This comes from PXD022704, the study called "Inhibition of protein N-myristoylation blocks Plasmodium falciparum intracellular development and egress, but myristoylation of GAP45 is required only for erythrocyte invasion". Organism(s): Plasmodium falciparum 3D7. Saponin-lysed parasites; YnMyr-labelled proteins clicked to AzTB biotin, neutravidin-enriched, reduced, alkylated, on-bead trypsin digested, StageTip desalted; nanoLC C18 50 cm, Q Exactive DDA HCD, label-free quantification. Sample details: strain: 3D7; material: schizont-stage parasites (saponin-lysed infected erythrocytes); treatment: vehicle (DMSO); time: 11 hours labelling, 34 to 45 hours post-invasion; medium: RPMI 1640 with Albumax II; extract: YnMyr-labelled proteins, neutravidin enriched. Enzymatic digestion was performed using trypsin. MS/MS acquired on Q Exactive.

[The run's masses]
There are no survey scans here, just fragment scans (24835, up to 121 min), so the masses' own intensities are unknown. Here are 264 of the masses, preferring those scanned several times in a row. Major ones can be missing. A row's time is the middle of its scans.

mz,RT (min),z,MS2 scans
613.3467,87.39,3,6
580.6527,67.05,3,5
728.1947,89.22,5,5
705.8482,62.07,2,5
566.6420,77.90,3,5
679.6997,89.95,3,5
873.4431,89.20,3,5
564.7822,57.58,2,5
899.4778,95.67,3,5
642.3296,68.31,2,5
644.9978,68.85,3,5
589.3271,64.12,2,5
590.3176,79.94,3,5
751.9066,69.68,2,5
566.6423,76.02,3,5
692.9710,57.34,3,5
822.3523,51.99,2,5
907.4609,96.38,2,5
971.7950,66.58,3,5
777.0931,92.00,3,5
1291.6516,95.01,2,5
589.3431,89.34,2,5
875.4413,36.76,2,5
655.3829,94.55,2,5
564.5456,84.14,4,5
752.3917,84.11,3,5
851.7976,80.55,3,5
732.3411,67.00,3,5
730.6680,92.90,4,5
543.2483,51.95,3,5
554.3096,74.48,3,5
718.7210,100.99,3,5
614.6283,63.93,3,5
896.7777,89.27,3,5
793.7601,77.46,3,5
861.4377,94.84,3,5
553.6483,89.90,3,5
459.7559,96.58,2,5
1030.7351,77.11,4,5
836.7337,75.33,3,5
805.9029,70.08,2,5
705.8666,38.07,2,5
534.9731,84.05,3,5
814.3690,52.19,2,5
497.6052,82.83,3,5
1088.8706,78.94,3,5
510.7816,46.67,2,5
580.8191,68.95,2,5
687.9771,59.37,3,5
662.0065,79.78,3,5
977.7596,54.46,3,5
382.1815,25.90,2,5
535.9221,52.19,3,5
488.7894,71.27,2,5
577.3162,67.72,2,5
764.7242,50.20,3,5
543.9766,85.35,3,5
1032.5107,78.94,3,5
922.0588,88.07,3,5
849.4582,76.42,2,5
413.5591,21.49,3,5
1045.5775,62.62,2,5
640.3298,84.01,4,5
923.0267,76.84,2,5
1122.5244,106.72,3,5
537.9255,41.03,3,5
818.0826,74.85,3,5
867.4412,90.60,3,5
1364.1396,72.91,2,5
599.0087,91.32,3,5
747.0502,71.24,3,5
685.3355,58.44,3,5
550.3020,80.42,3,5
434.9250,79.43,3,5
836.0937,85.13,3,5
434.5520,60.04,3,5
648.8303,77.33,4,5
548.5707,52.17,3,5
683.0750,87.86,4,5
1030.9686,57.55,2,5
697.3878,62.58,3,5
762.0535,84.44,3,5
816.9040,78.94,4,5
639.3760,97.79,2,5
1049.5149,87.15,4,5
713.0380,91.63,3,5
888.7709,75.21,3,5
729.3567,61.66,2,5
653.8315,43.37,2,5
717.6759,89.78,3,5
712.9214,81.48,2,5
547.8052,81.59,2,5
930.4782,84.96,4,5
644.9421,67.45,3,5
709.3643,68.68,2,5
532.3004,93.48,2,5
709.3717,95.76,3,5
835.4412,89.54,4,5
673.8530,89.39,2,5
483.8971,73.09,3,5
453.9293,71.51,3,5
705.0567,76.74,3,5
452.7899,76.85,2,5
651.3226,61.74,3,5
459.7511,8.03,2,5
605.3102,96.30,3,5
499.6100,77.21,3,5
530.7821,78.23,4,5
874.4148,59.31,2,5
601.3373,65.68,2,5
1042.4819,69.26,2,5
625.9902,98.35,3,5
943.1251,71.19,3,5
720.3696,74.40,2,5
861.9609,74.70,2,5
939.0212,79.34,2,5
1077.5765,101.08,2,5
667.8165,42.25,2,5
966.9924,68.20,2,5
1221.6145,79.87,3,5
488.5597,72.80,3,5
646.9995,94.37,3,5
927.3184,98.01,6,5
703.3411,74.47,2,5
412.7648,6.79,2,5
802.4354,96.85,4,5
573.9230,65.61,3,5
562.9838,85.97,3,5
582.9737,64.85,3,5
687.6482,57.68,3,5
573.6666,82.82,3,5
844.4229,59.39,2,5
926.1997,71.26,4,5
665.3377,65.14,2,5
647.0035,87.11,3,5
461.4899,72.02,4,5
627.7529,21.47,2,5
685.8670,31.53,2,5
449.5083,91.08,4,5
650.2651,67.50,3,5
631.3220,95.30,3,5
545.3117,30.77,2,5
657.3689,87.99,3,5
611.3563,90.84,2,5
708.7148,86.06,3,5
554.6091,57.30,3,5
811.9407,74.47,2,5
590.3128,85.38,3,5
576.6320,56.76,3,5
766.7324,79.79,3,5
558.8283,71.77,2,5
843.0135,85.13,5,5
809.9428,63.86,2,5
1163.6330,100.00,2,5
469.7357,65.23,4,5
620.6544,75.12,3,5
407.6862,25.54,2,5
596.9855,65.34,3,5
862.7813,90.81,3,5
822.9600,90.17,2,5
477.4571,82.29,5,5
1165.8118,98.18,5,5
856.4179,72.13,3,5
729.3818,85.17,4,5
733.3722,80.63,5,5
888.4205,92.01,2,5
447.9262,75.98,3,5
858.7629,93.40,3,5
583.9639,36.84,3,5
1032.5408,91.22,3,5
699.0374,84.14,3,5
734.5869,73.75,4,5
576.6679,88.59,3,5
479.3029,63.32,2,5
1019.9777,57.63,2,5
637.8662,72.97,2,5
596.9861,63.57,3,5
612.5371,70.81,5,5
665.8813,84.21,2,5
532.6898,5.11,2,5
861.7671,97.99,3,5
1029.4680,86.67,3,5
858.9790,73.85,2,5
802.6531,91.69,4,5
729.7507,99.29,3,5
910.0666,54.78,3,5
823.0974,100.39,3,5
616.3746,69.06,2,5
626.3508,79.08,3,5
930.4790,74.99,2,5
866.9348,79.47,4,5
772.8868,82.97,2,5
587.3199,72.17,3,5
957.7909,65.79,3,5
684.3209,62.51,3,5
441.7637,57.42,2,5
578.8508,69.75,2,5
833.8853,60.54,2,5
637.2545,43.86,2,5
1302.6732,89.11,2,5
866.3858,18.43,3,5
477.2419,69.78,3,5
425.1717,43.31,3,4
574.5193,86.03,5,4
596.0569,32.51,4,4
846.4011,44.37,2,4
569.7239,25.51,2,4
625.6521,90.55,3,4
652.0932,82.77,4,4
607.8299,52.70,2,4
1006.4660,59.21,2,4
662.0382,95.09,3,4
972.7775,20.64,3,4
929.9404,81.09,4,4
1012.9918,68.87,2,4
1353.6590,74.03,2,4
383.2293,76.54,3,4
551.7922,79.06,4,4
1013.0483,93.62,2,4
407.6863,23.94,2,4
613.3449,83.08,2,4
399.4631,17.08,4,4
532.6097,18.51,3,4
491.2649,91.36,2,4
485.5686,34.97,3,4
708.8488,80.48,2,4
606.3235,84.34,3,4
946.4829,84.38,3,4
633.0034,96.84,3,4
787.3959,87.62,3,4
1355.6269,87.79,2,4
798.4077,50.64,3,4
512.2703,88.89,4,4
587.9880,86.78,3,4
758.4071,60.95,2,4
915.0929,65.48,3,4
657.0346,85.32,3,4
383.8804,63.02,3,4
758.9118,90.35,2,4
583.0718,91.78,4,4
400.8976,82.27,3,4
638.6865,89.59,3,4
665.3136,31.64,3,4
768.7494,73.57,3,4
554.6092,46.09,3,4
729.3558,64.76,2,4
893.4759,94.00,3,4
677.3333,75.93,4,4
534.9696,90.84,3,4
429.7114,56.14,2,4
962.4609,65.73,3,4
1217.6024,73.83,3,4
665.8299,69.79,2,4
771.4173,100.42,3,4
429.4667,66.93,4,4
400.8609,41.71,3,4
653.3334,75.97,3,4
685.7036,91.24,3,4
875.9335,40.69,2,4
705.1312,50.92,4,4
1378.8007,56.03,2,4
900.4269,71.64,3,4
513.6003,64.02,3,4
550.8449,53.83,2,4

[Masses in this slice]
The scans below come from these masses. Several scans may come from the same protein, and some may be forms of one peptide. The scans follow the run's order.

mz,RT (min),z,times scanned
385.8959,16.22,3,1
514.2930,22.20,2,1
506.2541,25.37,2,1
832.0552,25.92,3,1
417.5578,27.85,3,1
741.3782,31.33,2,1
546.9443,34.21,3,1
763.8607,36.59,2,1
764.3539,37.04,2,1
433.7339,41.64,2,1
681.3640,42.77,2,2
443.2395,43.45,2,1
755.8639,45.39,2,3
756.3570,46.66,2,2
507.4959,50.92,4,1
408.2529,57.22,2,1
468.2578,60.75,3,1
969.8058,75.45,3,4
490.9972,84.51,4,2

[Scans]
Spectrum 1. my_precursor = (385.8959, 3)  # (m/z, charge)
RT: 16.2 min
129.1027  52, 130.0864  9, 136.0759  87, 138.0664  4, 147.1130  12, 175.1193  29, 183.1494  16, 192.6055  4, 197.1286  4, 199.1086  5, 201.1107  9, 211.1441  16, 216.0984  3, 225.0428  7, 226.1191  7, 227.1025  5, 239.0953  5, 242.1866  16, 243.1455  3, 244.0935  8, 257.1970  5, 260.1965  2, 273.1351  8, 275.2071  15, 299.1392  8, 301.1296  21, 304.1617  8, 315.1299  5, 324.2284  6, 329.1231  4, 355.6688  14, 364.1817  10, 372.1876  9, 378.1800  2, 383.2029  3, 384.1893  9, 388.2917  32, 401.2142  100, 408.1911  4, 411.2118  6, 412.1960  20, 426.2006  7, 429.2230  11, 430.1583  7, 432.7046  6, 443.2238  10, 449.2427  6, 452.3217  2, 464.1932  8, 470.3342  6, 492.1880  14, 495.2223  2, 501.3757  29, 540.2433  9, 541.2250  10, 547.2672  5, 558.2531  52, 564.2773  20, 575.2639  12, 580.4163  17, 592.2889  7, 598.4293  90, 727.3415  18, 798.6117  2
Proposed sequence: KNEADPLLKK (prob. 99%)
Source protein: Rab5-interacting protein, putative (PF3D7_0414300, C0H4A3)
Assignments: {"y1": 147.11, "y2": 275.21, "y3": 388.29, "y4": 501.38, "y5": 598.43, "b2": 243.15, "b3": 372.19, "b4": 443.22, "b5": 558.25, "y1-H2O": 129.10, "y1-NH3": 130.09, "y2-H2O": 257.20, "b2-NH3": 226.12, "b4-NH3": 426.20, "b5-H2O": 540.24, "b5-NH3": 541.23, "int(NEA)": 315.13, "int(PLL)": 324.23, "int(NEAD)": 430.16, "int(PLLK)": 452.32}
Probable co-eluting peptide: KYHYYPER (3+, m/z 385.86): y1 175.12, y2 304.16, y3 401.21, b3 429.22, y4 564.28, b4 592.29, y5 727.34

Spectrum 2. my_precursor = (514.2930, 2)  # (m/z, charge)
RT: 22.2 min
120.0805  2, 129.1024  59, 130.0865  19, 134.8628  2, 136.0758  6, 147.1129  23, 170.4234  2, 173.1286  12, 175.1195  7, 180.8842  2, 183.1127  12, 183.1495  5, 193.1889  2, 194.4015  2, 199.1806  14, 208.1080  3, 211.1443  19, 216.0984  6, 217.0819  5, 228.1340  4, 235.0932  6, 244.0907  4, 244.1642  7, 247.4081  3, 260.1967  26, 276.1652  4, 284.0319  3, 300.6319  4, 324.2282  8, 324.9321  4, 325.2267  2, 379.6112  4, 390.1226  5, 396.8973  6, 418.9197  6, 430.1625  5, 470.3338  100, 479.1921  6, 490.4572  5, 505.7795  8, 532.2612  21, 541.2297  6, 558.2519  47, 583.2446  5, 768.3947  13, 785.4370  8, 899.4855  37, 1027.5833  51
Relative to scan 1, the neutral mass is about 128.09 Da lighter. Shared peaks include that scan's b5 and y1. Moved by the same mass: scan 1's y3 to 260.20 (y2 here), y5 to 470.33 (y4 here).
Proposed sequence: KNEADPLLK (prob. 99%)
Source protein: Rab5-interacting protein, putative (PF3D7_0414300, C0H4A3)
Assignments: {"y1": 147.11, "y2": 260.20, "y4": 470.33, "y7": 785.44, "y8": 899.49, "b5": 558.25, "b7": 768.39, "y1-H2O": 129.10, "y1-NH3": 130.09, "b5-NH3": 541.23, "p-NH3++": 505.78, "p": 1027.58, "int(PL-CO)": 183.15, "int(PL)": 211.14, "int(NE-CO)": 216.10, "int(NE)": 244.09, "int(PLL)": 324.23}

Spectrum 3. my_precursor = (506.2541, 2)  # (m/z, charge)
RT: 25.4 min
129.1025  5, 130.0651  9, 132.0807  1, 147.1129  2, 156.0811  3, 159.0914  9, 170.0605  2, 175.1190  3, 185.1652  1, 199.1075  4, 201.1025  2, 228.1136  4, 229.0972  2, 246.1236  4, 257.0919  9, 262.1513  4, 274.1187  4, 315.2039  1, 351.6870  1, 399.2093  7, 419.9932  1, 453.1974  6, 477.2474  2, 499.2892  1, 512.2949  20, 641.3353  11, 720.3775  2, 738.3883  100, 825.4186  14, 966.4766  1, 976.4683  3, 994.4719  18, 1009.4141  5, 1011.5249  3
Proposed sequence: WSPELHSR (prob. 99%)
Source protein: Glideosome associated protein with multiple membrane spans 2 (PF3D7_0423500, Q8IFN1)
Assignments: {"y1": 175.12, "y2": 262.15, "y3": 399.21, "y4": 512.29, "y5": 641.34, "y6": 738.39, "y7": 825.42, "b2": 274.12, "y6-H2O": 720.38, "a2": 246.12, "int(PELH)": 477.25, "imm. W": 159.09}

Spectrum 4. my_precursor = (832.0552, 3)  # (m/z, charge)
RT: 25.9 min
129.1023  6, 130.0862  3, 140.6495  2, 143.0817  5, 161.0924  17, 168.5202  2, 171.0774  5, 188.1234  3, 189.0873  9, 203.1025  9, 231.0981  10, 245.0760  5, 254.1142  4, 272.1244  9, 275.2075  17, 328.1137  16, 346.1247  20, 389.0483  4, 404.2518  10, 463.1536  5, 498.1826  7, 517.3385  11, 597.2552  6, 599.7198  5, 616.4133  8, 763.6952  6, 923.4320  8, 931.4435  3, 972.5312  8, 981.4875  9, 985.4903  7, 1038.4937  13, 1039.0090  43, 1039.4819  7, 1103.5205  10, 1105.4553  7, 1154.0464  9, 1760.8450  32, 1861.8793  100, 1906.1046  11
Proposed sequence: TSTEDVTTSNENNENNQVLEKK (prob. 90%)
Source protein: UBX domain-containing protein, putative (PF3D7_0934700, Q8I2H1)
Assignments: {"y2": 275.21, "y3": 404.25, "y4": 517.34, "y5": 616.41, "y8": 972.53, "y15": 1760.85, "y16": 1861.88, "y16++": 931.44, "y18++": 1038.49, "b2": 189.09, "y1-H2O": 129.10, "y1-NH3": 130.09, "b2-H2O": 171.08, "b3-H2O": 272.12, "a2": 161.09, "int(TT)": 203.10, "int(TE)": 231.10, "int(ED)": 245.08, "int(TED-H2O)": 328.11, "int(TED)": 346.12}

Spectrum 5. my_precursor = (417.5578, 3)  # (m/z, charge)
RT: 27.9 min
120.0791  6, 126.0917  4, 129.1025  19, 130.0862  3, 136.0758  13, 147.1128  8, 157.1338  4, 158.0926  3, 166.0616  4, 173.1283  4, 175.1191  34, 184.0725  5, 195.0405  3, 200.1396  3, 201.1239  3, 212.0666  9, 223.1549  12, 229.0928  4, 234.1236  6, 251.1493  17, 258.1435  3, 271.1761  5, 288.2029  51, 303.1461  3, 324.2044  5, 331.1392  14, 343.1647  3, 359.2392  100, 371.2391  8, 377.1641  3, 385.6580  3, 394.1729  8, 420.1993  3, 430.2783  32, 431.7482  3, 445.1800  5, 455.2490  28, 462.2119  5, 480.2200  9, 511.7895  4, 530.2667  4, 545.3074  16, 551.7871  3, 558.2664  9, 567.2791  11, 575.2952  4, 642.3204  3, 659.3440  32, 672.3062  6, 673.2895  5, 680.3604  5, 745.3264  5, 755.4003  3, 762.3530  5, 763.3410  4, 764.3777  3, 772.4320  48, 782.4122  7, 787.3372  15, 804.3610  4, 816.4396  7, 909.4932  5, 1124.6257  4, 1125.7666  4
Proposed sequence: NNIHINDAAIR (prob. 99%)
Source protein: UBX domain-containing protein, putative (PF3D7_0934700, Q8I2H1)
Assignments: {"y1": 175.12, "y2": 288.20, "y3": 359.24, "y4": 430.28, "y5": 545.31, "y6": 659.34, "y7": 772.43, "y8": 909.49, "y8++": 455.25, "y9++": 511.79, "b2": 229.09, "y1-NH3": 158.09, "y2-NH3": 271.18, "y6-NH3": 642.32, "y7-NH3": 755.40, "b2-NH3": 212.07, "b4-NH3": 462.21, "b5-NH3": 575.30, "b7-NH3": 804.36, "b10-NH3++": 530.27, "int(IH-CO)": 223.15, "int(IH)": 251.15, "int(HIND)": 480.22}

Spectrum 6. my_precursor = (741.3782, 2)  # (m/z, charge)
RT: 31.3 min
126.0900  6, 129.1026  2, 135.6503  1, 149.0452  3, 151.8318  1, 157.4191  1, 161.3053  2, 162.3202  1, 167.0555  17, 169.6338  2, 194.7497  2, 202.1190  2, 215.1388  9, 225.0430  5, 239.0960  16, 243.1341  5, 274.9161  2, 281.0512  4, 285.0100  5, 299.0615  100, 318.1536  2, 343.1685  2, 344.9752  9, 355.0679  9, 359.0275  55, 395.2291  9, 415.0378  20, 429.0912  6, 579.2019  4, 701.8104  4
Proposed sequence: unknown

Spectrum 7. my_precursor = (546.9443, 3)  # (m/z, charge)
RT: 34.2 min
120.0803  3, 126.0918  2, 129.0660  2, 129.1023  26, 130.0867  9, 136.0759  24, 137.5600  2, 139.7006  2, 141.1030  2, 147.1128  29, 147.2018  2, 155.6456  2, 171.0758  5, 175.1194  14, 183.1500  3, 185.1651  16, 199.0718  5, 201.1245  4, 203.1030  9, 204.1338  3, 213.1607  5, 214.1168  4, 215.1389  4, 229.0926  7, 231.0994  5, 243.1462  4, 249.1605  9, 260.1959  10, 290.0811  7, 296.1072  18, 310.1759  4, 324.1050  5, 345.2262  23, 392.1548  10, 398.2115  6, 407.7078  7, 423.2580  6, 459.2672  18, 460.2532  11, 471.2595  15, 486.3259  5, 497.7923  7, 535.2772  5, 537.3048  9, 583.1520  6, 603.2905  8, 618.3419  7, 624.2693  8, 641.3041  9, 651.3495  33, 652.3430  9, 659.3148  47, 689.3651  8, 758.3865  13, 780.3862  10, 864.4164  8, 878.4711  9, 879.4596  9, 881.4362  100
Proposed sequence: KNVEMGVTENNYIK (prob. 99%)
Source protein: Glideosome associated protein with multiple membrane spans 2 (PF3D7_0423500, Q8IFN1)
Assignments: {"y1": 147.11, "y2": 260.20, "y3": 423.26, "y4": 537.30, "y5": 651.35, "y6": 780.39, "y7": 881.44, "b2": 243.15, "b4": 471.26, "b6": 659.31, "b7": 758.39, "y1-H2O": 129.10, "y1-NH3": 130.09, "y7-NH3": 864.42, "b6-H2O": 641.30, "int(VT)": 201.12, "int(TE-CO)": 203.10, "int(NV)": 214.12, "int(NN)": 229.09, "int(TE)": 231.10, "int(NNY)": 392.15, "imm. Y": 136.08}

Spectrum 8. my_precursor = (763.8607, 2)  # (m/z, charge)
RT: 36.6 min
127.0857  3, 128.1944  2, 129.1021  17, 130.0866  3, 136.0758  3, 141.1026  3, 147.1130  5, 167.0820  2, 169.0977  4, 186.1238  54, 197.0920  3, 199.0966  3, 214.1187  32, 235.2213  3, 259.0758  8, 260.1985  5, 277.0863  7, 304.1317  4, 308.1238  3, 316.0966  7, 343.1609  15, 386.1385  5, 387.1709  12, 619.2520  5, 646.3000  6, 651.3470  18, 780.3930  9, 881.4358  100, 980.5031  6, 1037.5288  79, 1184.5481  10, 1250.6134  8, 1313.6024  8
Against scan 7, this peptide measures about 112.10 Da lighter. Shared peaks include scan 7's y1, y2, y5, y6 and y7.
Proposed sequence: NVEM[Oxidation]GVTENNYIK (prob. 99%)
Source protein: Glideosome associated protein with multiple membrane spans 2 (PF3D7_0423500, Q8IFN1)
Assignments: {"y1": 147.11, "y2": 260.20, "y5": 651.35, "y6": 780.39, "y7": 881.44, "y8": 980.50, "y9": 1037.53, "y11": 1313.60, "b2": 214.12, "b3": 343.16, "y1-H2O": 129.10, "y1-NH3": 130.09, "b2-NH3": 197.09, "a2": 186.12, "int(EM[Oxidation]-H2O)": 259.08, "int(EM[Oxidation])": 277.09, "int(M[Oxidation]GV)": 304.13, "imm. Y": 136.08}

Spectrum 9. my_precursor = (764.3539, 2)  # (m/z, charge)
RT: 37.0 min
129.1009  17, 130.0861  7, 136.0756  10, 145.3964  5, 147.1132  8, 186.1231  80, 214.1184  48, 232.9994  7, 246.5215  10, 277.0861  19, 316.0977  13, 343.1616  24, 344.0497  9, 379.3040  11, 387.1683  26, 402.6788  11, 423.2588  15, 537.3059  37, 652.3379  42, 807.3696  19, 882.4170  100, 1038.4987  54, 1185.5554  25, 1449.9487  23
Against scan 8, the neutral mass is about 0.99 Da heavier. Recurring here: that scan's b2, b3 and y1. Shifted by that mass: scan 8's y5 to 652.34, y7 to 882.42, y9 to 1038.50.
Proposed sequence: NVEM[Oxidation]GVTEN[Deamidated]NYIK (prob. 70%); or NVEM[Oxidation]GVTENN[Deamidated]YIK (prob. 30%)
Source protein: Glideosome associated protein with multiple membrane spans 2 (PF3D7_0423500, Q8IFN1)
Assignments (first sequence): {"y1": 147.11, "y3": 423.26, "y4": 537.31, "y5": 652.34, "y7": 882.42, "y9": 1038.50, "y10": 1185.56, "b2": 214.12, "b3": 343.16, "y1-H2O": 129.10, "y1-NH3": 130.09, "a2": 186.12, "int(EM[Oxidation])": 277.09, "imm. Y": 136.08}

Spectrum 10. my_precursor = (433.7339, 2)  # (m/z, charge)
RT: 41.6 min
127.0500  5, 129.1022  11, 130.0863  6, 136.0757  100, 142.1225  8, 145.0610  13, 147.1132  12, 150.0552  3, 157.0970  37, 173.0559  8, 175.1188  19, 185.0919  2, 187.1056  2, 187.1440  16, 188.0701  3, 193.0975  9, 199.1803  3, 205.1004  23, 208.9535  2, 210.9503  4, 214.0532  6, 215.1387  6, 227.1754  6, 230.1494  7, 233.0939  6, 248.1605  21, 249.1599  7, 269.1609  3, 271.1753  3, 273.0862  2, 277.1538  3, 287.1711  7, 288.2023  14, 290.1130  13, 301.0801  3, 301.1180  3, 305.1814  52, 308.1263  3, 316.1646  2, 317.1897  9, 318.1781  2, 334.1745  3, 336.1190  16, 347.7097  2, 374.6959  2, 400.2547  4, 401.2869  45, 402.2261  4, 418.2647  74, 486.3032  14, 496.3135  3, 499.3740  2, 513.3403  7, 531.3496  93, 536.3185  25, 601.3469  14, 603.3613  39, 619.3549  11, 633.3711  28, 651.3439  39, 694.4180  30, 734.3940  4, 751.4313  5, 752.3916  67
Proposed sequence: DGYLLGTK (prob. 99%)
Source protein: Merozoite surface protein 5 (PF3D7_0206900.1, Q7KWJ3)
Assignments: {"y1": 147.11, "y2": 248.16, "y3": 305.18, "y4": 418.26, "y5": 531.35, "y6": 694.42, "y6++": 347.71, "y7": 751.43, "b2": 173.06, "b3": 336.12, "y1-H2O": 129.10, "y1-NH3": 130.09, "y2-H2O": 230.15, "y3-H2O": 287.17, "y4-H2O": 400.25, "y5-H2O": 513.34, "a2": 145.06, "a3": 308.13, "int(LL-CO)": 199.18, "int(LL)": 227.18, "int(YL-CO)": 249.16, "int(YL)": 277.15, "int(GYL)": 334.17, "imm. Y": 136.08}

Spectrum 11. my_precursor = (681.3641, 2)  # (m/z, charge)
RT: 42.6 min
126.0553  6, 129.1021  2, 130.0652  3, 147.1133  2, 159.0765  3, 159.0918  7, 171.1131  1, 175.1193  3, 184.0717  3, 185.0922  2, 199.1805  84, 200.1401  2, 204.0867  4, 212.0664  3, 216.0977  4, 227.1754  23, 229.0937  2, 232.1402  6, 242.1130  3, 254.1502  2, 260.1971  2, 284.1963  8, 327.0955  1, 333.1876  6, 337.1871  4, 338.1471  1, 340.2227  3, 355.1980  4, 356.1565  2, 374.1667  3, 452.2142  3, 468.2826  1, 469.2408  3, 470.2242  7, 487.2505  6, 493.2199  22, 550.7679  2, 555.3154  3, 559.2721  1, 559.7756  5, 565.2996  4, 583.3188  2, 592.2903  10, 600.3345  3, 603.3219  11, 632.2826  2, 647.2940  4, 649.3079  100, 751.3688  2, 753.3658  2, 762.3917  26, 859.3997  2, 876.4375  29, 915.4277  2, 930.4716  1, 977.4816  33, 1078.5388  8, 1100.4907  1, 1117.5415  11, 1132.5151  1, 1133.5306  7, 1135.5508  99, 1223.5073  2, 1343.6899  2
Proposed sequence: IIGTTNIGVC[Carbamidomethyl]TGR (prob. 99%)
Source protein: Apical sushi protein (PF3D7_0405900, Q8I1W9)
Assignments: {"y1": 175.12, "y2": 232.14, "y3": 333.19, "y4": 493.22, "y5": 592.29, "y6": 649.31, "y7": 762.39, "y8": 876.44, "y9": 977.48, "y10": 1078.54, "y11": 1135.55, "b2": 227.18, "b3": 284.20, "b6": 600.33, "y6-NH3": 632.28, "y11-H2O": 1117.54, "y11-H2O++": 559.27, "b5-H2O": 468.28, "a2": 199.18, "int(GT)": 159.08, "int(IG)": 171.11, "int(TN)": 216.10, "int(GTTN)": 374.17}

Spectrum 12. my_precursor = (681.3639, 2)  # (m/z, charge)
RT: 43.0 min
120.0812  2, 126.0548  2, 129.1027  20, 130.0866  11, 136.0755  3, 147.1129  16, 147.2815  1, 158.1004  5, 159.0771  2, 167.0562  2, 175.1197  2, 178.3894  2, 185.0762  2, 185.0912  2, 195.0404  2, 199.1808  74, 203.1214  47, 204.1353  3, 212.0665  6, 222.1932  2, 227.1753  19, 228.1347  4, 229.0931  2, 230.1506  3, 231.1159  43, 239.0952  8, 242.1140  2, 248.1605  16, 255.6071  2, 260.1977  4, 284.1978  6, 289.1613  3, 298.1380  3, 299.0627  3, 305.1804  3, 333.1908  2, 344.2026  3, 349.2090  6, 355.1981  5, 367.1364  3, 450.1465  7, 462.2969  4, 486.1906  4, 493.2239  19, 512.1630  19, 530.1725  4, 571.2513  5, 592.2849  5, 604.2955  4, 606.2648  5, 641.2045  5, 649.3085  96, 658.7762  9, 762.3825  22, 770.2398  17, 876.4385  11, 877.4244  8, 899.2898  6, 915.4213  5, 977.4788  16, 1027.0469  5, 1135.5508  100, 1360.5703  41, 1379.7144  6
The same precursor as scan 11 and at about the same time. The peaks in common include that scan's y3, y4, y5, y6, y7, y8, y9 and y11.
Proposed sequence: IIGTTNIGVC[Carbamidomethyl]TGR (prob. 99%)
Source protein: Apical sushi protein (PF3D7_0405900, Q8I1W9)
Assignments: {"y1": 175.12, "y3": 333.19, "y4": 493.22, "y5": 592.28, "y6": 649.31, "y7": 762.38, "y8": 876.44, "y9": 977.48, "y11": 1135.55, "b2": 227.18, "b3": 284.20, "a2": 199.18, "int(GT)": 159.08, "int(NI)": 228.13}

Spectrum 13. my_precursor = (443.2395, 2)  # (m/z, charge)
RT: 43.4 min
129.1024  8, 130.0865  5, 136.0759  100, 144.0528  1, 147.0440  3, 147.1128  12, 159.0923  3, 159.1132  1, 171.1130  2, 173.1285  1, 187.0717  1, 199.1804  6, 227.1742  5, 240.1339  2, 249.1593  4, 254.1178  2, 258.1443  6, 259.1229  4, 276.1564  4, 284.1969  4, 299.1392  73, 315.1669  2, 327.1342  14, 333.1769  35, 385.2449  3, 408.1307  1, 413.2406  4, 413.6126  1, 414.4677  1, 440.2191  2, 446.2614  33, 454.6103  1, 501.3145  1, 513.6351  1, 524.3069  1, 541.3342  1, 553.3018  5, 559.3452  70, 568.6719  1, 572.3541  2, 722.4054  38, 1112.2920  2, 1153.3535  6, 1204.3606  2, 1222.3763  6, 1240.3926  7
Proposed sequence: YYLLGEK (prob. 99%)
Source protein: Apical sushi protein (PF3D7_0405900, Q8I1W9)
Assignments: {"y1": 147.11, "y2": 276.16, "y3": 333.18, "y4": 446.26, "y5": 559.35, "y6": 722.41, "b2": 327.13, "b3": 440.22, "b4": 553.30, "y1-H2O": 129.10, "y1-NH3": 130.09, "y2-H2O": 258.14, "y3-H2O": 315.17, "y5-H2O": 541.33, "a2": 299.14, "int(LG)": 171.11, "int(GE)": 187.07, "int(LL-CO)": 199.18, "int(LL)": 227.17, "int(LLG)": 284.20, "int(LLGE)": 413.24, "imm. Y": 136.08}

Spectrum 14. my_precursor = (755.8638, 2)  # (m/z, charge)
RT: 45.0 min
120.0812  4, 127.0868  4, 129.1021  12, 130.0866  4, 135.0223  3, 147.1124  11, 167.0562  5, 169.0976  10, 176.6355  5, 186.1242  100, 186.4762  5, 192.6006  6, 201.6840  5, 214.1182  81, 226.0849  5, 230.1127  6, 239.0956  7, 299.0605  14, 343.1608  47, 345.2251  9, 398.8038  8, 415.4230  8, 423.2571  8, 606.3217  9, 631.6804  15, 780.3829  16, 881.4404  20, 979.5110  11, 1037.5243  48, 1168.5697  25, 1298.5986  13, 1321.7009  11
Compared with scan 8, this peptide measures about 15.99 Da lighter. The peaks in common include that scan's b2, b3, y1, y6, y7 and y9.
Proposed sequence: NVEMGVTENNYIK (prob. 99%)
Source protein: Glideosome associated protein with multiple membrane spans 2 (PF3D7_0423500, Q8IFN1)
Assignments: {"y1": 147.11, "y3": 423.26, "y6": 780.38, "y7": 881.44, "y9": 1037.52, "y10": 1168.57, "b2": 214.12, "b3": 343.16, "y1-H2O": 129.10, "y1-NH3": 130.09, "a2": 186.12}

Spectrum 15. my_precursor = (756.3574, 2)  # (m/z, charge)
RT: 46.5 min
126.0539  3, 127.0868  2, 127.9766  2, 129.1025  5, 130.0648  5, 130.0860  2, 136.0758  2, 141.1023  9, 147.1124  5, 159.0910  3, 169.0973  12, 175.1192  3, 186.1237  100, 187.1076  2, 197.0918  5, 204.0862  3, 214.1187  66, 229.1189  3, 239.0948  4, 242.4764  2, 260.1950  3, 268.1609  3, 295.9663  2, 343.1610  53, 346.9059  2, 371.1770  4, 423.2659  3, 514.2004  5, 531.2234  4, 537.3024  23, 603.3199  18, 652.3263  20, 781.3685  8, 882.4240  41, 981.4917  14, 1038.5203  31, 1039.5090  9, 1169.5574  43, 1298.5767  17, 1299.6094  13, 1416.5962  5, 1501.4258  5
Relative to scan 14, this peptide measures about 0.99 Da heavier. Recurring here: that scan's b2, b3, y1 and y3. Moved by the same mass: that scan's y6 to 781.37, y7 to 882.42, y9 to 1038.52, y10 to 1169.56.
Proposed sequence: NVEMGVTEN[Deamidated]NYIK (prob. 95%)
Source protein: Glideosome associated protein with multiple membrane spans 2 (PF3D7_0423500, Q8IFN1)
Assignments: {"y1": 147.11, "y2": 260.20, "y3": 423.27, "y4": 537.30, "y5": 652.33, "y6": 781.37, "y7": 882.42, "y8": 981.49, "y9": 1038.52, "y10": 1169.56, "y11": 1298.58, "b2": 214.12, "b3": 343.16, "b5": 531.22, "y1-H2O": 129.10, "y1-NH3": 130.09, "b2-NH3": 197.09, "b5-NH3": 514.20, "a2": 186.12, "int(VE)": 229.12, "imm. Y": 136.08}

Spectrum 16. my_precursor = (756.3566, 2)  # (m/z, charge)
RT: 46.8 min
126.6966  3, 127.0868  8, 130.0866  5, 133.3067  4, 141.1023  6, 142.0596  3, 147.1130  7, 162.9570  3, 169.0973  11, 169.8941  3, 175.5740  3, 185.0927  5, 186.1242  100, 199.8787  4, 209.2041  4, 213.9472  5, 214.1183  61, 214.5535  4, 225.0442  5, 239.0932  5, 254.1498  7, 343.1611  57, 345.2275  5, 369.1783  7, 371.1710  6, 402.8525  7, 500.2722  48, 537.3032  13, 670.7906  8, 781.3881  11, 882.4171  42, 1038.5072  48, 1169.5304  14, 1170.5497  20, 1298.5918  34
Same precursor as scan 15 and at about the same time. Recurring here: scan 15's b2, b3, y1, y4, y7, y9 and y11.
Proposed sequence: NVEMGVTEN[Deamidated]NYIK (prob. 95%)
Source protein: Glideosome associated protein with multiple membrane spans 2 (PF3D7_0423500, Q8IFN1)
Assignments: {"y1": 147.11, "y4": 537.30, "y7": 882.42, "y9": 1038.51, "y11": 1298.59, "b2": 214.12, "b3": 343.16, "y1-NH3": 130.09, "a2": 186.12}

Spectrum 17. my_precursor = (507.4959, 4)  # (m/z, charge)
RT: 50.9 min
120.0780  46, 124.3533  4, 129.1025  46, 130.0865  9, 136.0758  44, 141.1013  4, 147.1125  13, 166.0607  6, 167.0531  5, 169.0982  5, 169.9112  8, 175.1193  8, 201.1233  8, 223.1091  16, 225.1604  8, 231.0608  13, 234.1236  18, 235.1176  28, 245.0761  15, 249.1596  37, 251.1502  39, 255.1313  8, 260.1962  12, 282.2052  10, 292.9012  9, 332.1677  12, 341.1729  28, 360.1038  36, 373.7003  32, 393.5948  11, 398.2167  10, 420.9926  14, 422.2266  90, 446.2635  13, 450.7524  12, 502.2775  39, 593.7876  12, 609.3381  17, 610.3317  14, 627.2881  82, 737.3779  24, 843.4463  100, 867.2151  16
Proposed sequence: LHFDNVDDEVPHYSALR (prob. 99%)
Source protein: Merozoite surface protein 5 (PF3D7_0206900.1, Q7KWJ3)
Assignments: {"y1": 175.12, "y5": 609.34, "y6++": 373.70, "y7": 843.45, "y7++": 422.23, "y10++": 593.79, "b2": 251.15, "b3": 398.22, "b5": 627.29, "int(DD)": 231.06, "int(PH)": 235.12, "int(DE)": 245.08, "int(DDE)": 360.10, "imm. F": 120.08, "imm. Y": 136.08}

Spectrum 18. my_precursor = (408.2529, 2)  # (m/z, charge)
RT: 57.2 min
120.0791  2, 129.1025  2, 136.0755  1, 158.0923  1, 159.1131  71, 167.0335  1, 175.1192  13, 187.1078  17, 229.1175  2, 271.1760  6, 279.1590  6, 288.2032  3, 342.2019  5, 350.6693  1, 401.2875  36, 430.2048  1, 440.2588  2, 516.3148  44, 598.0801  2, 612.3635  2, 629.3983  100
Proposed sequence: SVIDILR (prob. 98%)
Source protein: Cation transporting P-ATPase (PF3D7_0504000, Q8I461)
Assignments: {"y1": 175.12, "y2": 288.20, "y3": 401.29, "y4": 516.31, "y5": 629.40, "b2": 187.11, "y1-NH3": 158.09, "y2-NH3": 271.18, "a2": 159.11, "int(ID)": 229.12, "int(IDI)": 342.20}

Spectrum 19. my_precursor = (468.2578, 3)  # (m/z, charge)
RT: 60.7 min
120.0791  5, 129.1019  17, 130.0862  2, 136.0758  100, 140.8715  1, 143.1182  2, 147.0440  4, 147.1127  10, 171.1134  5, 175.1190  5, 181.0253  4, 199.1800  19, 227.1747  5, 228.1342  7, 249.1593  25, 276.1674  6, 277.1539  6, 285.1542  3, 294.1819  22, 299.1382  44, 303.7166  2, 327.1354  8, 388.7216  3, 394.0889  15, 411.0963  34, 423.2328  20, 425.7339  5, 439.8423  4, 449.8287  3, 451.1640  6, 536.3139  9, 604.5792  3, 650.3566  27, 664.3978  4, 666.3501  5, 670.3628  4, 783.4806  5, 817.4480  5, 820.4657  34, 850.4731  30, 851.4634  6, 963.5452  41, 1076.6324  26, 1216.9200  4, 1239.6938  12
Compared with scan 13, the neutral mass is about 517.29 Da heavier. The peaks in common include that scan's b2 and y1. Shifted by that mass: that scan's y3 to 850.47 (y7 here), y4 to 963.55 (y8 here), y5 to 1076.63 (y9 here), y6 to 1239.69 (y10 here).
Proposed sequence: YYLLGEKIEFK (prob. 99%)
Source protein: Apical sushi protein (PF3D7_0405900, Q8I1W9)
Assignments: {"y1": 147.11, "y2": 294.18, "y4": 536.31, "y5": 664.40, "y7": 850.47, "y7++": 425.73, "y8": 963.55, "y9": 1076.63, "y10": 1239.69, "b2": 327.14, "y1-H2O": 129.10, "y1-NH3": 130.09, "y2-NH3": 277.15, "a2": 299.14, "int(LG-CO)": 143.12, "int(LG)": 171.11, "int(LL-CO)": 199.18, "int(LL)": 227.17, "imm. F": 120.08, "imm. Y": 136.08}

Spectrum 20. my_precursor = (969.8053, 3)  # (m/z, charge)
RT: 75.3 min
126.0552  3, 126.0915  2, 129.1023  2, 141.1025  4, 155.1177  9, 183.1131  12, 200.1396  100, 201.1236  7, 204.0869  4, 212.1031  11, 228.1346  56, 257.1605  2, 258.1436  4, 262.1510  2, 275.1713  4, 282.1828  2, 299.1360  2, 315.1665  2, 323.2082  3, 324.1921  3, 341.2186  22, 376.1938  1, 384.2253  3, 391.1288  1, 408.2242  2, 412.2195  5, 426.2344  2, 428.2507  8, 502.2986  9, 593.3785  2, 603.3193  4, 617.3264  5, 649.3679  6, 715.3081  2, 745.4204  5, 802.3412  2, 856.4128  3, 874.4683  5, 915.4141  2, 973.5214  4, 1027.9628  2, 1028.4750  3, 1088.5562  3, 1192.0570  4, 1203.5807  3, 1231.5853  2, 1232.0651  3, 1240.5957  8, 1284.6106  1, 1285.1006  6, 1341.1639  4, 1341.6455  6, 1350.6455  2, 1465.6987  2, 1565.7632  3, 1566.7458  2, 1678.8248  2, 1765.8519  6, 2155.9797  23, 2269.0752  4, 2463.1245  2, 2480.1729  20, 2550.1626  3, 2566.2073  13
Proposed sequence: NIISPNITC[Carbamidomethyl]ESLTNFDDVEKDNIQK (prob. 99%)
Source protein: Apical sushi protein (PF3D7_0405900, Q8I1W9)
Assignments: {"y2": 275.17, "y4": 502.30, "y5": 617.33, "y6": 745.42, "y7": 874.47, "y8": 973.52, "y9": 1088.56, "y10": 1203.58, "y11": 1350.65, "y13": 1565.76, "y14": 1678.82, "y15": 1765.85, "y17++": 1027.96, "y18": 2155.98, "y19": 2269.08, "y20++": 1192.06, "y21": 2480.17, "y21++": 1240.60, "b2": 228.13, "b3": 341.22, "b4": 428.25, "y1-H2O": 129.10, "y2-H2O": 257.16, "y2-NH3": 258.14, "y21-NH3": 2463.12, "y21-H2O++": 1231.59, "y21-NH3++": 1232.07, "y22-NH3": 2550.16, "b3-H2O": 323.21, "b3-NH3": 324.19, "a2": 200.14, "int(IS-H2O)": 183.11, "int(IS)": 201.12, "int(PN)": 212.10, "int(SPN)": 299.14, "int(TC[Carbamidomethyl]E)": 391.13, "int(ISPN)": 412.22, "int(PNIT)": 426.23, "int(PNITC[Carbamidomethyl]E)": 715.31}

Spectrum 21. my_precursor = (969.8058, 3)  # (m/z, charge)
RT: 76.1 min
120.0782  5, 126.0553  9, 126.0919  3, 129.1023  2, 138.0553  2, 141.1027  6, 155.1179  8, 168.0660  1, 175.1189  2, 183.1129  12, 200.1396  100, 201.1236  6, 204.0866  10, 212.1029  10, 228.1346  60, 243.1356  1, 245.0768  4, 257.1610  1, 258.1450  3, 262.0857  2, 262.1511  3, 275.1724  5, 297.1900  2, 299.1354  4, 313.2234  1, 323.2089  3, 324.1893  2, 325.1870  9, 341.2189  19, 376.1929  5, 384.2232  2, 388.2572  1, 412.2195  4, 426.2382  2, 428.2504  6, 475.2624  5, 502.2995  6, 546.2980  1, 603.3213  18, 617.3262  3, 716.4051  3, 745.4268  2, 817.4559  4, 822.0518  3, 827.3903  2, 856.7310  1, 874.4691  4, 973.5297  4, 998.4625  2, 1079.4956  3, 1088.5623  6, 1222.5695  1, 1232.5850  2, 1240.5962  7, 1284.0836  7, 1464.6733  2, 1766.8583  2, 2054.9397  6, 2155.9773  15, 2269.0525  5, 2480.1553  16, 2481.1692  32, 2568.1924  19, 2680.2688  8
Same precursor as scan 20. Recurring here: scan 20's y6, y7, y8, y9, y18, y19, y21 and y21++.
Proposed sequence: NIISPNITC[Carbamidomethyl]ESLTNFDDVEKDNIQK (prob. 99%)
Source protein: Apical sushi protein (PF3D7_0405900, Q8I1W9)
Assignments: {"y2": 275.17, "y3": 388.26, "y4": 502.30, "y5": 617.33, "y6": 745.43, "y7": 874.47, "y8": 973.53, "y9": 1088.56, "y12": 1464.67, "y17": 2054.94, "y18": 2155.98, "y19": 2269.05, "y21": 2480.16, "y21++": 1240.60, "y22++": 1284.08, "y23": 2680.27, "b2": 228.13, "b3": 341.22, "b4": 428.25, "y1-H2O": 129.10, "y2-H2O": 257.16, "y2-NH3": 258.15, "y4-NH3++": 243.14, "b3-H2O": 323.21, "b3-NH3": 324.19, "a2": 200.14, "a3": 313.22, "int(IS-H2O)": 183.11, "int(IS)": 201.12, "int(PN)": 212.10, "int(TC[Carbamidomethyl])": 262.09, "int(SPN)": 299.14, "int(PNI)": 325.19, "int(ISPN)": 412.22, "int(PNIT)": 426.24, "imm. F": 120.08, "y21 isotope": 2481.17}

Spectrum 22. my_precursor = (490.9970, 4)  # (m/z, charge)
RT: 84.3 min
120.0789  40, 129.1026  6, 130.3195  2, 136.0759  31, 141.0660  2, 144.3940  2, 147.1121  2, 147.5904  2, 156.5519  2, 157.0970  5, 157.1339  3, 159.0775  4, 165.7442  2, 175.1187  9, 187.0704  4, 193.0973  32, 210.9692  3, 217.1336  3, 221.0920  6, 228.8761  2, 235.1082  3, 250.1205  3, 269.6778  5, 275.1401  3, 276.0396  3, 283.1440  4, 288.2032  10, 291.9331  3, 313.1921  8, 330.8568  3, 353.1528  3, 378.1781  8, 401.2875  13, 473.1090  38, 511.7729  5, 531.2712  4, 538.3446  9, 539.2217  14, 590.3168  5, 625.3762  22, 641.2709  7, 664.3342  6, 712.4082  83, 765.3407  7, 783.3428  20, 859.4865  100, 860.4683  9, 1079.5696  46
Proposed sequence: GENHTPFVGYFSSHLLR (prob. 99%)
Source protein: Glideosome associated protein with multiple membrane spans 2 (PF3D7_0423500, Q8IFN1)
Assignments: {"y1": 175.12, "y2": 288.20, "y3": 401.29, "y4": 538.34, "y4++": 269.68, "y5": 625.38, "y5++": 313.19, "y6": 712.41, "y7": 859.49, "y8++": 511.77, "y9": 1079.57, "b2": 187.07, "b5": 539.22, "b7": 783.34, "y9-H2O++": 531.27, "b7-H2O": 765.34, "a2": 159.08, "int(VG-CO)": 129.10, "int(VG)": 157.10, "int(GY-CO)": 193.10, "int(GY)": 221.09, "int(FS)": 235.11, "imm. F": 120.08, "imm. Y": 136.08}

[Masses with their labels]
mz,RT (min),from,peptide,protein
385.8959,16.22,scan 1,KNEADPLLKK,"Rab5-interacting protein, putative (C0H4A3)"
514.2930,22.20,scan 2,KNEADPLLK,"Rab5-interacting protein, putative (C0H4A3)"
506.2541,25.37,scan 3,WSPELHSR,Glideosome associated protein with multiple membrane spans 2 (Q8IFN1)
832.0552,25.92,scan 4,TSTEDVTTSNENNENNQVLEKK,"UBX domain-containing protein, putative (Q8I2H1)"
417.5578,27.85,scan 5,NNIHINDAAIR,"UBX domain-containing protein, putative (Q8I2H1)"
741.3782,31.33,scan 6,not assigned,-
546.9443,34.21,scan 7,KNVEMGVTENNYIK,Glideosome associated protein with multiple membrane spans 2 (Q8IFN1)
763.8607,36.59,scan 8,NVEM[Oxidation]GVTENNYIK,Glideosome associated protein with multiple membrane spans 2 (Q8IFN1)
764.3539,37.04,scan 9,NVEM[Oxidation]GVTEN[Deamidated]NYIK (site uncertain),Glideosome associated protein with multiple membrane spans 2 (Q8IFN1)
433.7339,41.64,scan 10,DGYLLGTK,Merozoite surface protein 5 (Q7KWJ3)
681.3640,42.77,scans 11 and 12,IIGTTNIGVC[Carbamidomethyl]TGR,Apical sushi protein (Q8I1W9)
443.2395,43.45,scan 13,YYLLGEK,Apical sushi protein (Q8I1W9)
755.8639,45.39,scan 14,NVEMGVTENNYIK,Glideosome associated protein with multiple membrane spans 2 (Q8IFN1)
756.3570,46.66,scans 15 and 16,NVEMGVTEN[Deamidated]NYIK,Glideosome associated protein with multiple membrane spans 2 (Q8IFN1)
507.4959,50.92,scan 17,LHFDNVDDEVPHYSALR,Merozoite surface protein 5 (Q7KWJ3)
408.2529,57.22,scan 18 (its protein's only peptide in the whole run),SVIDILR,Cation transporting P-ATPase (Q8I461) (rests on one peptide)
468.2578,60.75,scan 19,YYLLGEKIEFK,Apical sushi protein (Q8I1W9)
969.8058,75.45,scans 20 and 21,NIISPNITC[Carbamidomethyl]ESLTNFDDVEKDNIQK,Apical sushi protein (Q8I1W9)
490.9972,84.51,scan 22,GENHTPFVGYFSSHLLR,Glideosome associated protein with multiple membrane spans 2 (Q8IFN1)

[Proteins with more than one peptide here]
- Scans 1 and 2: 2 peptides of Rab5-interacting protein, putative (PF3D7_0414300, C0H4A3). These scans cover residues 8-17 of its 112 residues.
- Scans 3, 7, 8, 9, 14, 15, 16 and 22: 4 peptides of Glideosome associated protein with multiple membrane spans 2 (PF3D7_0423500, Q8IFN1). These scans cover residues 37-53, 266-273 and 355-368 of its 372 residues.
- Scans 4 and 5: 2 peptides of UBX domain-containing protein, putative (PF3D7_0934700, Q8I2H1). These scans cover residues 46-67 and 100-110 of its 531 residues.
- Scans 10 and 17: 2 peptides of Merozoite surface protein 5 (PF3D7_0206900.1, Q7KWJ3). These scans cover residues 169-185 and 238-245 of its 272 residues.
- Scans 11, 12, 13, 19, 20 and 21: 4 peptides of Apical sushi protein (PF3D7_0405900, Q8I1W9). These scans cover residues 647-657 and 664-701 of its 731 residues.